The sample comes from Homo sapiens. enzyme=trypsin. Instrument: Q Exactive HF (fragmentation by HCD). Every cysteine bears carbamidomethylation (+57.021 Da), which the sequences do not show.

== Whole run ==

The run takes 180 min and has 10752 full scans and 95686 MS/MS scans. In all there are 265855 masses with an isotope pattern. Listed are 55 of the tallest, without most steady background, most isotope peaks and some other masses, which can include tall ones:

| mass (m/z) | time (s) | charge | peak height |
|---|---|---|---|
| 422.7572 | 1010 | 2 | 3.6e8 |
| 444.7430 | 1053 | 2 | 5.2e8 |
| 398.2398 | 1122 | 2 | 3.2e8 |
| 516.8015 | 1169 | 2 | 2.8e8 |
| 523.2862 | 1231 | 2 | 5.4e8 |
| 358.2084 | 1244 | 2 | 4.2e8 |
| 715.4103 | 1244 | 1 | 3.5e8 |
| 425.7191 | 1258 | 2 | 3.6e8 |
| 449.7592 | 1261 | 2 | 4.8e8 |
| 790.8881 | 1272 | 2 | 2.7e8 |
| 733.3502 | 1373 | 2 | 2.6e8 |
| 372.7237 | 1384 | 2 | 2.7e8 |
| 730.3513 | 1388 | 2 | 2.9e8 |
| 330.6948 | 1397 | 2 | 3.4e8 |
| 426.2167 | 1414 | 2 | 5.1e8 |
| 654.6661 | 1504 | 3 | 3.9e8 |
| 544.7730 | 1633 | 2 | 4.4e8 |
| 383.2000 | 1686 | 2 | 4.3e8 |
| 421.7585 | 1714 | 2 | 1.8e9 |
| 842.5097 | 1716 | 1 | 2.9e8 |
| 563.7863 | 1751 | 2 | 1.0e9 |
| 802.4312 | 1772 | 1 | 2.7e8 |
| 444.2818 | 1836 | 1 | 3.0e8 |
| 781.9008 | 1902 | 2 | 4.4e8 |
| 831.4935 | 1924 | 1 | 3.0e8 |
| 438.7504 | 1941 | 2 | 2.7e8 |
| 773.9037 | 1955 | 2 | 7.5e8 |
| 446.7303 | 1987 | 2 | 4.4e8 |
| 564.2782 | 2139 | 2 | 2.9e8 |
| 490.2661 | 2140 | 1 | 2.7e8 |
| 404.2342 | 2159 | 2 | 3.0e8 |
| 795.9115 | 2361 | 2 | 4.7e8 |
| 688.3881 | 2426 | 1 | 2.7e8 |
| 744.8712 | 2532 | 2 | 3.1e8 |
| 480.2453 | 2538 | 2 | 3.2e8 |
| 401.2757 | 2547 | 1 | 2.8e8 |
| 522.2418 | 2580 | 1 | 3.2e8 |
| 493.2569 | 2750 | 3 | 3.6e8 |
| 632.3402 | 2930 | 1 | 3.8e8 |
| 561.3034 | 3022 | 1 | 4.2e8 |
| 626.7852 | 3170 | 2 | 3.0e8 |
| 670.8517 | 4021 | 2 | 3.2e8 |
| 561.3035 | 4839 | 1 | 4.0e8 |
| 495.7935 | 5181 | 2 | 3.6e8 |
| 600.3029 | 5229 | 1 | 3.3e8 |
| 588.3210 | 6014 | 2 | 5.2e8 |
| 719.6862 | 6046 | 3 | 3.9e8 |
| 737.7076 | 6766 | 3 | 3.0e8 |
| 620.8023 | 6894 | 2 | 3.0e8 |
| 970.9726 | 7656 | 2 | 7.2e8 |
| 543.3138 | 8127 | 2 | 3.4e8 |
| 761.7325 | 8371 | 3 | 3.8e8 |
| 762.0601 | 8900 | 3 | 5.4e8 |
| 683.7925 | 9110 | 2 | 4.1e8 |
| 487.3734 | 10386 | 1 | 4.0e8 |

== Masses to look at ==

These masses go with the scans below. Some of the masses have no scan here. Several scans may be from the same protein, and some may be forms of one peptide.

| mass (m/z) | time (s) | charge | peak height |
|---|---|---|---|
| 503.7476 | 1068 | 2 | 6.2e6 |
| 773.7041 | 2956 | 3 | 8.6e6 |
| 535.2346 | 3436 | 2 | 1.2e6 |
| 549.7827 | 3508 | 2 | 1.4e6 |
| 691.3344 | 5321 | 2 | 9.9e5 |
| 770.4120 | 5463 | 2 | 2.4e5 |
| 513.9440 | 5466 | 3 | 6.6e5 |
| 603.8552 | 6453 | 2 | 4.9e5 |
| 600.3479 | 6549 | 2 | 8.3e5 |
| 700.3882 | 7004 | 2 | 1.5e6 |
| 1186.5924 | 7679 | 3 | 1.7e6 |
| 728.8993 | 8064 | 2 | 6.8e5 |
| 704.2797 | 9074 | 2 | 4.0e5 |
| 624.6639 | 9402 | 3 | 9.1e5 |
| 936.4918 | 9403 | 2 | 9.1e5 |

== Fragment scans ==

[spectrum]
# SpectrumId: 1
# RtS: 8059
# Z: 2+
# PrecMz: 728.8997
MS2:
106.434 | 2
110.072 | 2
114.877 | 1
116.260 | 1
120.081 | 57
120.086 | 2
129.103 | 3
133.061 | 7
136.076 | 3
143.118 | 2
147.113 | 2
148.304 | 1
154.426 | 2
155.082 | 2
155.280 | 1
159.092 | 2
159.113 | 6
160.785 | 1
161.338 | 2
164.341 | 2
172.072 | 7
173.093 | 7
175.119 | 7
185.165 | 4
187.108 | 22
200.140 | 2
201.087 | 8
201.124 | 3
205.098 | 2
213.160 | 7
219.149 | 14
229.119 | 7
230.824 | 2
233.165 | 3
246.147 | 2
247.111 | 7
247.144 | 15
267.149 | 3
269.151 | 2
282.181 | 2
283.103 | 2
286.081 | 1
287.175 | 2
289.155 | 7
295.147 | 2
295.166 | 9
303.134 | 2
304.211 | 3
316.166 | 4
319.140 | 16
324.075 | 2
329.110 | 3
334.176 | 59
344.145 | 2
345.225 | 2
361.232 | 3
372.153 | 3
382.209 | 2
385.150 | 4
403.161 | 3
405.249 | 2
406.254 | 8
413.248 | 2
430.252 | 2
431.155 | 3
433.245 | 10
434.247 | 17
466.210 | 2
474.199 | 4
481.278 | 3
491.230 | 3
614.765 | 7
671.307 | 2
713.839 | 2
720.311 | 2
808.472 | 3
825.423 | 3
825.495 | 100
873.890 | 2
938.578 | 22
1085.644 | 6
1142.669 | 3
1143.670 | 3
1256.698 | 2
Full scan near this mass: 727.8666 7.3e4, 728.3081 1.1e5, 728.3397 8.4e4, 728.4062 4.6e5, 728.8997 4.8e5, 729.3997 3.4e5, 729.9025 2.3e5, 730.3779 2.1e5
Fragment assignments:
- y1 +R, 175.119
- y3 +GI, 345.225
- y8, 825.495
- y8++, 413.248
- y9 +L, 938.578
- y10 +F, 1085.644
- y11 +G, 1142.669
- b2 +AE, 201.087
- b4 +NG, 372.153
- y8-NH3, 808.472
- a2, 173.093
- internal-NGF, 319.140
- internal-LPGN, 382.209
- internal-PGNLV, 481.278
- Imm-F, 120.081
- y11 isotope, 1143.670
Candidate: AENGFLPGNLVGIR (confident, 99%)
Source protein: Sodium/potassium-transporting ATPase subunit alpha-3 (ATP1A3, P13637)

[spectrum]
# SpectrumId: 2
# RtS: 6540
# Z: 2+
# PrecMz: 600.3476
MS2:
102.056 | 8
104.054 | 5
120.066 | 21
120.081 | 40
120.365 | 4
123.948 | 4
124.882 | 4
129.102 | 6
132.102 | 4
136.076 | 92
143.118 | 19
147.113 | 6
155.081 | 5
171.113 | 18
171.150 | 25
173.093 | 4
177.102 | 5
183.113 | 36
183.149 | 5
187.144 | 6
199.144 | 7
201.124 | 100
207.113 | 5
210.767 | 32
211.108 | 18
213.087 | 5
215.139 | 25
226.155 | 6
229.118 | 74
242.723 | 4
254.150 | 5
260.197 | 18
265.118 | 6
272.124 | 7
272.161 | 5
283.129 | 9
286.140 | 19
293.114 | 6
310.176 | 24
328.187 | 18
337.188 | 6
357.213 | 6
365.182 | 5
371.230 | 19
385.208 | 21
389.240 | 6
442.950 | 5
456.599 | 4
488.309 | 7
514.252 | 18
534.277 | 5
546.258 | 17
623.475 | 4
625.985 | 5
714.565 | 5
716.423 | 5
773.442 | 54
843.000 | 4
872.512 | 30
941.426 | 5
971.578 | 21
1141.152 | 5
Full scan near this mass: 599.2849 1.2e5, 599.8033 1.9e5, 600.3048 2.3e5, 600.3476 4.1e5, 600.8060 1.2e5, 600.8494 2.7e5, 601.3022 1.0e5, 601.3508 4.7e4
Fragment assignments:
- y1 +K, 147.113
- y2 +I, 260.197
- y3 +E, 389.240
- y4 +V, 488.309
- y6 +DL, 716.423
- y7 +G, 773.442
- y8 +V, 872.512
- y9 +V, 971.578
- b2 +EV, 229.118
- b3 +V, 328.187
- y1-H2O, 129.102
- y3-H2O, 371.230
- b2-H2O, 211.108
- b3-H2O, 310.176
- a1, 102.056
- a2, 201.124
- internal-VV-CO, 171.150
- internal-VV, 199.144
- internal-VGD, 272.124
- internal-GDL, 286.140
- internal-VGDL, 385.208
Candidate: EVVVGDLVEIK (confident, 99%)
Source protein: Sodium/potassium-transporting ATPase subunit alpha-3 (ATP1A3, P13637)

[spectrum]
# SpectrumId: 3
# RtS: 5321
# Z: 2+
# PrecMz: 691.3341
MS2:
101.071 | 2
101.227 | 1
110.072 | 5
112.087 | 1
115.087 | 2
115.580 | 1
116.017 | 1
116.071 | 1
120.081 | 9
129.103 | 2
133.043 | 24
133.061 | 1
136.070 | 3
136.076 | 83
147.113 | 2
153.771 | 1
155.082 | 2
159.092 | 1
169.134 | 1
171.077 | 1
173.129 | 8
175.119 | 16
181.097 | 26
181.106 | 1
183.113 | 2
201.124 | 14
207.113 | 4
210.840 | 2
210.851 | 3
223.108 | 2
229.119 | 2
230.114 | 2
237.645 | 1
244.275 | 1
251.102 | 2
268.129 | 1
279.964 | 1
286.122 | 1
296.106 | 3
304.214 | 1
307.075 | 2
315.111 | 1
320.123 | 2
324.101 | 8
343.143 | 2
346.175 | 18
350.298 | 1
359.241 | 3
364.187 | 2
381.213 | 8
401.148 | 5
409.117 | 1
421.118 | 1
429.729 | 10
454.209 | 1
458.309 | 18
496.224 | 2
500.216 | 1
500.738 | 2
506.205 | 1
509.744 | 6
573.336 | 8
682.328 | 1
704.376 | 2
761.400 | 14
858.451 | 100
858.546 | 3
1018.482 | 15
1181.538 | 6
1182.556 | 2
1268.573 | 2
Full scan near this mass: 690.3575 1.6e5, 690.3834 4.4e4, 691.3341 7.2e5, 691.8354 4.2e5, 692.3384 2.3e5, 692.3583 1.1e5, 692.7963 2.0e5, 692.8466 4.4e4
Fragment assignments:
- y1 +R, 175.119
- y3 +AL, 359.241
- y4 +V, 458.309
- y5 +D, 573.336
- y6 +M, 704.376
- y7 +G, 761.400
- y8 +P, 858.451
- y8++, 429.729
- y9 +C, 1018.482
- y9++, 509.744
- y10 +Y, 1181.538
- y11 +S, 1268.573
- b2 +LS, 201.124
- b3 +Y, 364.187
- y9-H2O++, 500.738
- b2-H2O, 183.113
- b3-H2O, 346.175
- b4-H2O, 506.205
- a2, 173.129
- precursor-H2O++, 682.328
- internal-PG, 155.082
- internal-SY-CO, 223.108
- internal-SY, 251.102
- internal-PGM, 286.122
- internal-YC-CO, 296.106
- internal-CPG, 315.111
- internal-YC, 324.101
- internal-PGMD, 401.148
- internal-PGMDV, 500.216
- Imm-R-NH3, 112.087
- Imm-C(cam), 133.043
- Imm-Y, 136.076
Candidate: LSYCPGMDVALR (confident, 99%)
Source protein: Sodium/potassium-transporting ATPase subunit alpha-3 (ATP1A3, P13637)

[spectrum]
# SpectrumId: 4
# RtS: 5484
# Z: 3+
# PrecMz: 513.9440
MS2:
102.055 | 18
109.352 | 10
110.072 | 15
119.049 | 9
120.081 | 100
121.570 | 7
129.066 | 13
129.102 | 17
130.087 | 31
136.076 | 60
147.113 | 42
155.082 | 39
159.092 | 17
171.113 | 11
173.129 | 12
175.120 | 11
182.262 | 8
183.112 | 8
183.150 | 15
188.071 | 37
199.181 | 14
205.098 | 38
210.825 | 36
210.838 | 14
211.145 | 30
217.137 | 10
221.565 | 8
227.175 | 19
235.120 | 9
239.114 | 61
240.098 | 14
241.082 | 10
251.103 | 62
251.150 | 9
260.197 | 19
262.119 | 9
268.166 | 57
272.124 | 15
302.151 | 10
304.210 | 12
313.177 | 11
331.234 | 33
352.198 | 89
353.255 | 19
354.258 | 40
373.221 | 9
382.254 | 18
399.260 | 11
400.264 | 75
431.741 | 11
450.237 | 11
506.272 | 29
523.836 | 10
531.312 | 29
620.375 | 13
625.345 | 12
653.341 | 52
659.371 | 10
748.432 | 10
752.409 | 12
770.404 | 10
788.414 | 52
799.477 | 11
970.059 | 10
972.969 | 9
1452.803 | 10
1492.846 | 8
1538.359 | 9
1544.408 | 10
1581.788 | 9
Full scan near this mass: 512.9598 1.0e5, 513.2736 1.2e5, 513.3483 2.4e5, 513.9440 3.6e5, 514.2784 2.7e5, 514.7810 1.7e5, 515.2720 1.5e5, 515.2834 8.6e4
Fragment assignments:
- y1 +K, 147.113
- y2 +L, 260.197
- y3 +A, 331.234
- y5 +AE, 531.312
- y6 +Q, 659.371
- y7 +E, 788.414
- b2 +TH, 239.114
- b3 +L, 352.198
- b5 +PG, 506.272
- b6 +F, 653.341
- b7 +V, 752.409
- y1-H2O, 129.102
- y1-NH3, 130.087
- y7-H2O, 770.404
- a6, 625.345
- internal-LPG, 268.166
- internal-AEA, 272.124
- internal-PGF, 302.151
- Imm-E, 102.055
- Imm-H, 110.072
- Imm-F, 120.081
Candidate: THLPGFVEQAEALK (confident, 99%)
Source protein: Peroxiredoxin-5, mitochondrial (PRDX5, P30044)

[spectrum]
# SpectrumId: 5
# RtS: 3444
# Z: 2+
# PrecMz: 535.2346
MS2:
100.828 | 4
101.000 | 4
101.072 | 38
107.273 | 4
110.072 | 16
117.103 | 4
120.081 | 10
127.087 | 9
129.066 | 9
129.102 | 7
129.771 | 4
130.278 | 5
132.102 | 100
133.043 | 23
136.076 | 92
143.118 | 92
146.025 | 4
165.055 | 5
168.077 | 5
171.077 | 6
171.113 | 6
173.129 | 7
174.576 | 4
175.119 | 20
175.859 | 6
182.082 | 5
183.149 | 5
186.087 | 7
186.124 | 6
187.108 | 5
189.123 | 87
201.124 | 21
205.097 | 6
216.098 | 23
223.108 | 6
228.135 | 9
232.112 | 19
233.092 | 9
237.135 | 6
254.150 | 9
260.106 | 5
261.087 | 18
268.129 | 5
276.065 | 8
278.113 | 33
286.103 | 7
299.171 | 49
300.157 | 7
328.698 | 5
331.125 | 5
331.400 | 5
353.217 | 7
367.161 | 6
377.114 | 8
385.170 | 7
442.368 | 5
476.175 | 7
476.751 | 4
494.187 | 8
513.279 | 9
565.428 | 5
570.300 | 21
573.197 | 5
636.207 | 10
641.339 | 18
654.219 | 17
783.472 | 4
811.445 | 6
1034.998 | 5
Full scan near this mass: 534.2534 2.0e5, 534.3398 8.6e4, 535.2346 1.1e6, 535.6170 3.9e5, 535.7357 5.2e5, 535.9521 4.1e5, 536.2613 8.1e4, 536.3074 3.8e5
Fragment assignments:
- y1 +L, 132.102
- y2 +G, 189.123
- b2 +YN, 278.113
- b4 +TD, 494.187
- b5 +C, 654.219
- y2-H2O, 171.113
- y3-H2O, 299.171
- y3-NH3, 300.157
- b2-H2O, 260.106
- b2-NH3, 261.087
- b4-H2O, 476.175
- b5-H2O, 636.207
- internal-NTD, 331.125
- internal-TDC, 377.114
- Imm-Q, 101.072
- Imm-C(cam), 133.043
- Imm-Y, 136.076
Candidate: YNTDCVQGL (confident, 99%)
Source protein: Sodium/potassium-transporting ATPase subunit alpha-3 (ATP1A3, P13637)

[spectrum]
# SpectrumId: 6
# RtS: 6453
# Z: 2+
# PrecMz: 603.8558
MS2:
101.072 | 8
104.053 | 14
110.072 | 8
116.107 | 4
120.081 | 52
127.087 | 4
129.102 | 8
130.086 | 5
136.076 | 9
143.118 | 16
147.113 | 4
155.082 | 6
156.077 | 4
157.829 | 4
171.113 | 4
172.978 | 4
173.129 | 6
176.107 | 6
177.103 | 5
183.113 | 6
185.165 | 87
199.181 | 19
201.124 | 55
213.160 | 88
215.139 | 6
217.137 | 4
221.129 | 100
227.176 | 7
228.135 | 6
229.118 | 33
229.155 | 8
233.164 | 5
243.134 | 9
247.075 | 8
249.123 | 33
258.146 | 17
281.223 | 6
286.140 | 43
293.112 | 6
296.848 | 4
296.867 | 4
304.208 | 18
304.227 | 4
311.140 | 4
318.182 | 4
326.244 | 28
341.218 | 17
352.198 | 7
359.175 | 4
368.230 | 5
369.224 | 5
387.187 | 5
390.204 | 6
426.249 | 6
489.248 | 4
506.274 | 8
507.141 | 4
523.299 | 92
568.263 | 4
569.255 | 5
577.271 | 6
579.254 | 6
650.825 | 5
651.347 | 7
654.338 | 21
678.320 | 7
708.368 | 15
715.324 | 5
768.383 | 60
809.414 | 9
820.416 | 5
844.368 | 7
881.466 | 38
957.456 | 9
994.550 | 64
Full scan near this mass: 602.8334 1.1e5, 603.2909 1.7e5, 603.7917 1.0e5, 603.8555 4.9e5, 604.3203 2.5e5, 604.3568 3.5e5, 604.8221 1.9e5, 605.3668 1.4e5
Fragment assignments:
- y3 +PPR, 369.224
- y4 +G, 426.249
- y5 +P, 523.299
- y6 +M, 654.338
- y7 +N, 768.383
- y8 +L, 881.466
- y9 +L, 994.550
- b2 +LV, 213.160
- b3 +L, 326.244
- y3-NH3, 352.198
- y5-NH3, 506.274
- a2, 185.165
- internal-PG-CO, 127.087
- internal-PG, 155.082
- internal-LL-CO, 199.181
- internal-LL, 227.176
- internal-LN, 228.135
- internal-LLN, 341.218
- internal-LNM, 359.175
- Imm-M, 104.053
Candidate: LVLLNMPGPPR (confident, 99%)
Source protein: Solute carrier family 12 member 6 (SLC12A6, Q9UHW9) (or a close relative)

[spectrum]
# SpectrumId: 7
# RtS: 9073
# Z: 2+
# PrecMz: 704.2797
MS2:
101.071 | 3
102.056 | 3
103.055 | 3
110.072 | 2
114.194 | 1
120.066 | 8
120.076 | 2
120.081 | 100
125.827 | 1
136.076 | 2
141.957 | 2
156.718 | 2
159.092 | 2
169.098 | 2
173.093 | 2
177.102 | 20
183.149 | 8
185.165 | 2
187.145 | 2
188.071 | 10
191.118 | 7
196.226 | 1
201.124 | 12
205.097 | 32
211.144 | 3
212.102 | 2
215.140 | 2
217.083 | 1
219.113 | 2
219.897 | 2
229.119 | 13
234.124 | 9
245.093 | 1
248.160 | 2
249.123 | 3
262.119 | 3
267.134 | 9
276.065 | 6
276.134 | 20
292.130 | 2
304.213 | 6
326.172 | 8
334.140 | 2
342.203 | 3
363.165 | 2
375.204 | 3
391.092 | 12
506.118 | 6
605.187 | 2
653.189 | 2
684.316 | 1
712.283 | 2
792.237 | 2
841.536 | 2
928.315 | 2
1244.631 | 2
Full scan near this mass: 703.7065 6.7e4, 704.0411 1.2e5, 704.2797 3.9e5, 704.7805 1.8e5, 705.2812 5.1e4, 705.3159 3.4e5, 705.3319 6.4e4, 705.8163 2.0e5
Fragment assignments:
- y1 +T, 120.066
- y2 +F, 267.134
- b2 +GF, 205.097
- b3 +A, 276.134
- b8, 928.315
- y1-H2O, 102.056
- y2-H2O, 249.123
- y3-H2O, 363.165
- a2, 177.102
- internal-FA-CO, 191.118
- internal-FA, 219.113
- internal-NF-CO, 234.124
- internal-NF, 262.119
- internal-DC, 276.065
- internal-AFD, 334.140
- internal-DCD, 391.092
- internal-DCDD, 506.118
- Imm-F, 120.081
Candidate: GFAFDCDDVNFT (likely, 75%)
Source protein: Sodium/potassium-transporting ATPase subunit alpha-3 (ATP1A3, P13637), if the peptide is right

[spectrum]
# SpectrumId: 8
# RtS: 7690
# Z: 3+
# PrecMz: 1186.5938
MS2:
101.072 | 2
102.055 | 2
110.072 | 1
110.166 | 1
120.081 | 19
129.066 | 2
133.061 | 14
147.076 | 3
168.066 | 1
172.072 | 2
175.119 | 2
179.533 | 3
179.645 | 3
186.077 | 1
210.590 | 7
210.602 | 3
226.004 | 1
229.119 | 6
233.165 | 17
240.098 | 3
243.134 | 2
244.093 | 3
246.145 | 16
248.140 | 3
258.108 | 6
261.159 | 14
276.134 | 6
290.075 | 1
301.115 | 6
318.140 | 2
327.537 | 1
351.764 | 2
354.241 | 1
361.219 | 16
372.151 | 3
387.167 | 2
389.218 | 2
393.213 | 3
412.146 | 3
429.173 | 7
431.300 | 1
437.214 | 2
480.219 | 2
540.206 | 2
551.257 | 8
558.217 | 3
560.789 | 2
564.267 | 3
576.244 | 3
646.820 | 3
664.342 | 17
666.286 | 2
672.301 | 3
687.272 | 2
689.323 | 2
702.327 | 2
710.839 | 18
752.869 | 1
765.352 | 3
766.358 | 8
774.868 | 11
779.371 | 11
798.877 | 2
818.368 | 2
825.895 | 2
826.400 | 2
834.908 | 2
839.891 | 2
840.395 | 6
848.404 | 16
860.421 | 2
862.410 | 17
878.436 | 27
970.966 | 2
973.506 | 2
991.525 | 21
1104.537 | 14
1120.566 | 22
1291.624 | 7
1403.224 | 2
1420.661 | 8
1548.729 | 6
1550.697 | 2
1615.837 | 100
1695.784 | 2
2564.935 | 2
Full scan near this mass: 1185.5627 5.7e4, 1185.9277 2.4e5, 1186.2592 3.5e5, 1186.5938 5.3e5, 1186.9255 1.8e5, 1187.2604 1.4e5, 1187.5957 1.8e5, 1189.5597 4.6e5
Fragment assignments:
- y1 +R, 175.119
- b5, 551.257
- b5++, 276.134
- b6 +D, 666.286
- b7 +V, 765.352
- b8 +I, 878.436
- b8-H2O, 860.421
- Imm-Q, 101.072
- Imm-E, 102.055
- Imm-H, 110.072
- b7 isotope, 766.358
Candidate: TSHPQDVIEDLSQNSITGEHSQLLDDGHKKAR picked at isotope +2 (possible, 60%)
Source protein: Solute carrier family 12 member 6 (SLC12A6, Q9UHW9), if the peptide is right

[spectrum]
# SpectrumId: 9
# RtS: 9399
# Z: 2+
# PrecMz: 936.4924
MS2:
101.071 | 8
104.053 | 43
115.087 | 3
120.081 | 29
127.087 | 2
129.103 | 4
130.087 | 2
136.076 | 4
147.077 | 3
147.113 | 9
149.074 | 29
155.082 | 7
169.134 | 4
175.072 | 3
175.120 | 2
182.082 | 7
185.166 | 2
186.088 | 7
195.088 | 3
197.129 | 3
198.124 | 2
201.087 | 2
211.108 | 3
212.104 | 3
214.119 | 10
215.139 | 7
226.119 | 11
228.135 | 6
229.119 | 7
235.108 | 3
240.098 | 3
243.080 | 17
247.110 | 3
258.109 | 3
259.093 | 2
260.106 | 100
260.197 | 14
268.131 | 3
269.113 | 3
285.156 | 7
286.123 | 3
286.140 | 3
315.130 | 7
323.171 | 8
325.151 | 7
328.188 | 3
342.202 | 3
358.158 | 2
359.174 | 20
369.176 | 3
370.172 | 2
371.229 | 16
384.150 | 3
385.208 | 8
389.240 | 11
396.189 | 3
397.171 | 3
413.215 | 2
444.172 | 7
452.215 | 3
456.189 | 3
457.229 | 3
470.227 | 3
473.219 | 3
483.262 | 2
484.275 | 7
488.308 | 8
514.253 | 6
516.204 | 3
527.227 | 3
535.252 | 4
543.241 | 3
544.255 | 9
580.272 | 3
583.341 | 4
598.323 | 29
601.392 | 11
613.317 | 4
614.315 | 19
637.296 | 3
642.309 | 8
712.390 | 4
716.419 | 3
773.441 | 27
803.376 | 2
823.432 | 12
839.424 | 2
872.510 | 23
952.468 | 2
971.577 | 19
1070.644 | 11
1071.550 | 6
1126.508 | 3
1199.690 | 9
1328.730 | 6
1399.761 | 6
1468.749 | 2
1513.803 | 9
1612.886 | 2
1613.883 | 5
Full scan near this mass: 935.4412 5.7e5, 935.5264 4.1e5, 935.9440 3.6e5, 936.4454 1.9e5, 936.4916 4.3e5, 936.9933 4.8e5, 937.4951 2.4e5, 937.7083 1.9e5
Relative to scan 2, this peptide measures about 672.29 Da heavier. The peaks in common include scan 2's y1, y2, y3, y4, y6, y7, y8 and y9.
Fragment assignments:
- y1 +K, 147.113
- y2 +I, 260.197
- y3 +E, 389.240
- y4 +V, 488.308
- y5 +L, 601.392
- y6 +D, 716.419
- y7 +G, 773.441
- y8 +V, 872.510
- y9 +V, 971.577
- y10 +V, 1070.644
- y11 +E, 1199.690
- y12 +E, 1328.730
- y13 +A, 1399.761
- y14 +N, 1513.803
- y15 +V, 1612.886
- b2 +MQ, 260.106
- b3 +V, 359.174
- b4 +N, 473.219
- b5 +A, 544.255
- y1-H2O, 129.103
- y1-NH3, 130.087
- y3-H2O, 371.229
- b2-NH3, 243.080
- b4-NH3, 456.189
- b5-NH3, 527.227
- internal-NA, 186.088
- internal-AE, 201.087
- internal-EV-H2O, 211.108
- internal-VN, 214.119
- internal-QV, 228.135
- internal-EV, 229.119
- internal-EE, 259.093
- internal-VNA, 285.156
- internal-GDL, 286.140
- internal-NAE, 315.130
- internal-EVV, 328.188
- internal-LVE, 342.202
- internal-EEV, 358.158
- internal-VGDL, 385.208
- internal-QVNA, 413.215
- internal-NAEE, 444.172
- internal-EEVV, 457.229
- Imm-Q, 101.071
- Imm-M, 104.053
Candidate: MQVNAEEVVVGDLVEIK (confident, 99%)
Source protein: Sodium/potassium-transporting ATPase subunit alpha-3 (ATP1A3, P13637)

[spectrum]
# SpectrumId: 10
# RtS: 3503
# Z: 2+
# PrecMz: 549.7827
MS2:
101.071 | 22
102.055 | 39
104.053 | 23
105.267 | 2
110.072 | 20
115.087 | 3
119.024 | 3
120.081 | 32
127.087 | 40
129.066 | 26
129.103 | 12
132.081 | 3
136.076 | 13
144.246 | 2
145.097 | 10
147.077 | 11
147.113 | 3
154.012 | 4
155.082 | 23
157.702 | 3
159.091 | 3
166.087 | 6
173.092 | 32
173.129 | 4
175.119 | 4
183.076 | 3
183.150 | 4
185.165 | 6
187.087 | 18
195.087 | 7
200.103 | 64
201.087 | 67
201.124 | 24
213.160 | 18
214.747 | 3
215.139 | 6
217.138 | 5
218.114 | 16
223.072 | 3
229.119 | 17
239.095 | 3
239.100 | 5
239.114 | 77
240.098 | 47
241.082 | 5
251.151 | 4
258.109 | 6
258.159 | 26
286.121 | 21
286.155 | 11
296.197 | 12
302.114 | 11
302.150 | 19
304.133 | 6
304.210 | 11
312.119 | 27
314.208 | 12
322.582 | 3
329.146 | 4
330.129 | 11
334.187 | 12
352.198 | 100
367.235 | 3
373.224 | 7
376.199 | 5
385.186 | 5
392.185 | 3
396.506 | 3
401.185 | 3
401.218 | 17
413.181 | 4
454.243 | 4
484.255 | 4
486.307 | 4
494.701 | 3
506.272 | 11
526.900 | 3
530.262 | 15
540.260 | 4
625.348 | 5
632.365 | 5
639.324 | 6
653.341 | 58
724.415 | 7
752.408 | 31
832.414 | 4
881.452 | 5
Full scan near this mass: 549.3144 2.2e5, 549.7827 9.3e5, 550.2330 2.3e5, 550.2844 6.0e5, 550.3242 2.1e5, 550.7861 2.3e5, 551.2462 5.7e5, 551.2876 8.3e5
Against scan 4, the neutral mass is about 441.26 Da lighter. The peaks in common include that scan's b2, b3, b5, b6 and b7. Moved by the same mass: scan 4's y6 to 218.114 (y2 here).
Fragment assignments:
- y2 +QA, 218.114
- b2 +TH, 239.114
- b3 +L, 352.198
- b5 +PG, 506.272
- b6 +F, 653.341
- b7 +V, 752.408
- b8 +E, 881.452
- y2-H2O, 200.103
- y2-NH3, 201.087
- y3-H2O, 329.146
- y3-NH3, 330.129
- b3-H2O, 334.187
- a6, 625.348
- a7, 724.415
- internal-PGF, 302.150
- internal-PGFV, 401.218
- internal-PGFVE, 530.262
- Imm-Q, 101.071
- Imm-E, 102.055
- Imm-H, 110.072
- Imm-F, 120.081
Candidate: THLPGFVEQA (confident, 99%)
Source protein: Peroxiredoxin-5, mitochondrial (PRDX5, P30044)

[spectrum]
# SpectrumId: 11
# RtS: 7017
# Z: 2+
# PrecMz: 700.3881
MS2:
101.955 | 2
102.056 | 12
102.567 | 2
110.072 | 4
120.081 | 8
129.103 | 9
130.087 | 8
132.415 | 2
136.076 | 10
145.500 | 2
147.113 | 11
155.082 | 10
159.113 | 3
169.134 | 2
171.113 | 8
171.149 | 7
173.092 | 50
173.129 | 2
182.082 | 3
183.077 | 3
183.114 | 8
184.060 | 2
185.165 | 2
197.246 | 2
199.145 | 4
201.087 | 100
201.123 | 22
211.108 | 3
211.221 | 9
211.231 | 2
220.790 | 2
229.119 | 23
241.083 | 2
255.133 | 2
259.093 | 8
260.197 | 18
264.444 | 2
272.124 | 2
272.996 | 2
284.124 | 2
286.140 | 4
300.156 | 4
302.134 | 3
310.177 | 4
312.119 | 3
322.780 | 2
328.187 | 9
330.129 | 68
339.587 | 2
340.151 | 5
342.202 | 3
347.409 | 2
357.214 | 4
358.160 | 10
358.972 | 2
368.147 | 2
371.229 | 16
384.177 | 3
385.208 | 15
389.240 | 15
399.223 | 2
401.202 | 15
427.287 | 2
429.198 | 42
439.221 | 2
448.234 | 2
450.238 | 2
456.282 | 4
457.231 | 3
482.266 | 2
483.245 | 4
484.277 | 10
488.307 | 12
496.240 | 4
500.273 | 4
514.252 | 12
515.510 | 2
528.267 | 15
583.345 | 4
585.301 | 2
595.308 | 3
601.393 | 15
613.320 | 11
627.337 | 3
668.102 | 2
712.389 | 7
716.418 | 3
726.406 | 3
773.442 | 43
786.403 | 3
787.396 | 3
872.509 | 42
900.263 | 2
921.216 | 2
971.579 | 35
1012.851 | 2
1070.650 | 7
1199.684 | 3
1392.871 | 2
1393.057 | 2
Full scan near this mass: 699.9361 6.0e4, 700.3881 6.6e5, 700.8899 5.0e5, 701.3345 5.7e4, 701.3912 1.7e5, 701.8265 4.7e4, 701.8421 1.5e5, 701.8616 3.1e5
Relative to scan 2, the neutral mass is about 200.08 Da heavier. The peaks in common include that scan's y1, y2, y3, y4, y6, y7, y8 and y9. Moved by the same mass: scan 2's b2 to 429.198 (b4 here), b3 to 528.267 (b5 here).
Fragment assignments:
- y1 +K, 147.113
- y2 +I, 260.197
- y3 +E, 389.240
- y4 +V, 488.307
- y5 +L, 601.393
- y6 +D, 716.418
- y7 +G, 773.442
- y8 +V, 872.509
- y9 +V, 971.579
- y10 +V, 1070.650
- y11 +E, 1199.684
- b2 +AE, 201.087
- b3 +E, 330.129
- b4 +V, 429.198
- b5 +V, 528.267
- b6 +V, 627.337
- y1-H2O, 129.103
- y1-NH3, 130.087
- y3-H2O, 371.229
- b2-H2O, 183.077
- b3-H2O, 312.119
- a2, 173.092
- a3, 302.134
- a4, 401.202
- a5, 500.273
- internal-VV-CO, 171.149
- internal-VV, 199.145
- internal-EV-CO, 201.123
- internal-EV-H2O, 211.108
- internal-EV, 229.119
- internal-EE-H2O, 241.083
- internal-EE, 259.093
- internal-VGD, 272.124
- internal-GDL, 286.140
- internal-EVV-H2O, 310.177
- internal-EVV, 328.187
- internal-EEV-H2O, 340.151
- internal-LVE, 342.202
- internal-EEV, 358.160
- internal-VGDL, 385.208
- internal-EEVV, 457.231
- Imm-E, 102.056
Candidate: AEEVVVGDLVEIK (confident, 99%)
Source protein: Sodium/potassium-transporting ATPase subunit alpha-3 (ATP1A3, P13637)

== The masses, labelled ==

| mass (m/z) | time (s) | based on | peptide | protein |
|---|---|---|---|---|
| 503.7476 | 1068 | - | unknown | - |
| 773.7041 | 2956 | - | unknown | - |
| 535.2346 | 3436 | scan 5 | YNTDCVQGL | ATP1A3 |
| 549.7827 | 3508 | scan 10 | THLPGFVEQA | PRDX5 |
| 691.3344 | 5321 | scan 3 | LSYCPGMDVALR | ATP1A3 |
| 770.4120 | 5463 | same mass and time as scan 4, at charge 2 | THLPGFVEQAEALK | PRDX5 |
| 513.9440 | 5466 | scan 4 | THLPGFVEQAEALK | PRDX5 |
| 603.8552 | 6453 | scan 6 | LVLLNMPGPPR | SLC12A6 (or a close relative) |
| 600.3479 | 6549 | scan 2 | EVVVGDLVEIK | ATP1A3 |
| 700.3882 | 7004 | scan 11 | AEEVVVGDLVEIK | ATP1A3 |
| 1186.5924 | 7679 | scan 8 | TSHPQDVIEDLSQNSITGEHSQLLDDGHKKAR picked at isotope +2 (uncertain) | SLC12A6, if the peptide is right |
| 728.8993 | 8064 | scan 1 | AENGFLPGNLVGIR | ATP1A3 |
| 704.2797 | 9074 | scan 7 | GFAFDCDDVNFT (uncertain) | ATP1A3, if the peptide is right |
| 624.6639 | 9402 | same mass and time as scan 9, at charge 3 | MQVNAEEVVVGDLVEIK | ATP1A3 |
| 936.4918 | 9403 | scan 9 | MQVNAEEVVVGDLVEIK | ATP1A3 |

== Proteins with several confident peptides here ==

- Scans 1, 2, 3, 5, 9 and 11: 6 peptides of Sodium/potassium-transporting ATPase subunit alpha-3 (ATP1A3, P13637). These scans cover residues 45-53, 168-184, 864-877 and 958-969 of its 1013 residues. Scan 7 may belong here too.
- Scans 4 and 10: 2 peptides of Peroxiredoxin-5, mitochondrial (PRDX5, P30044). These scans cover residues 103-116 of its 214 residues.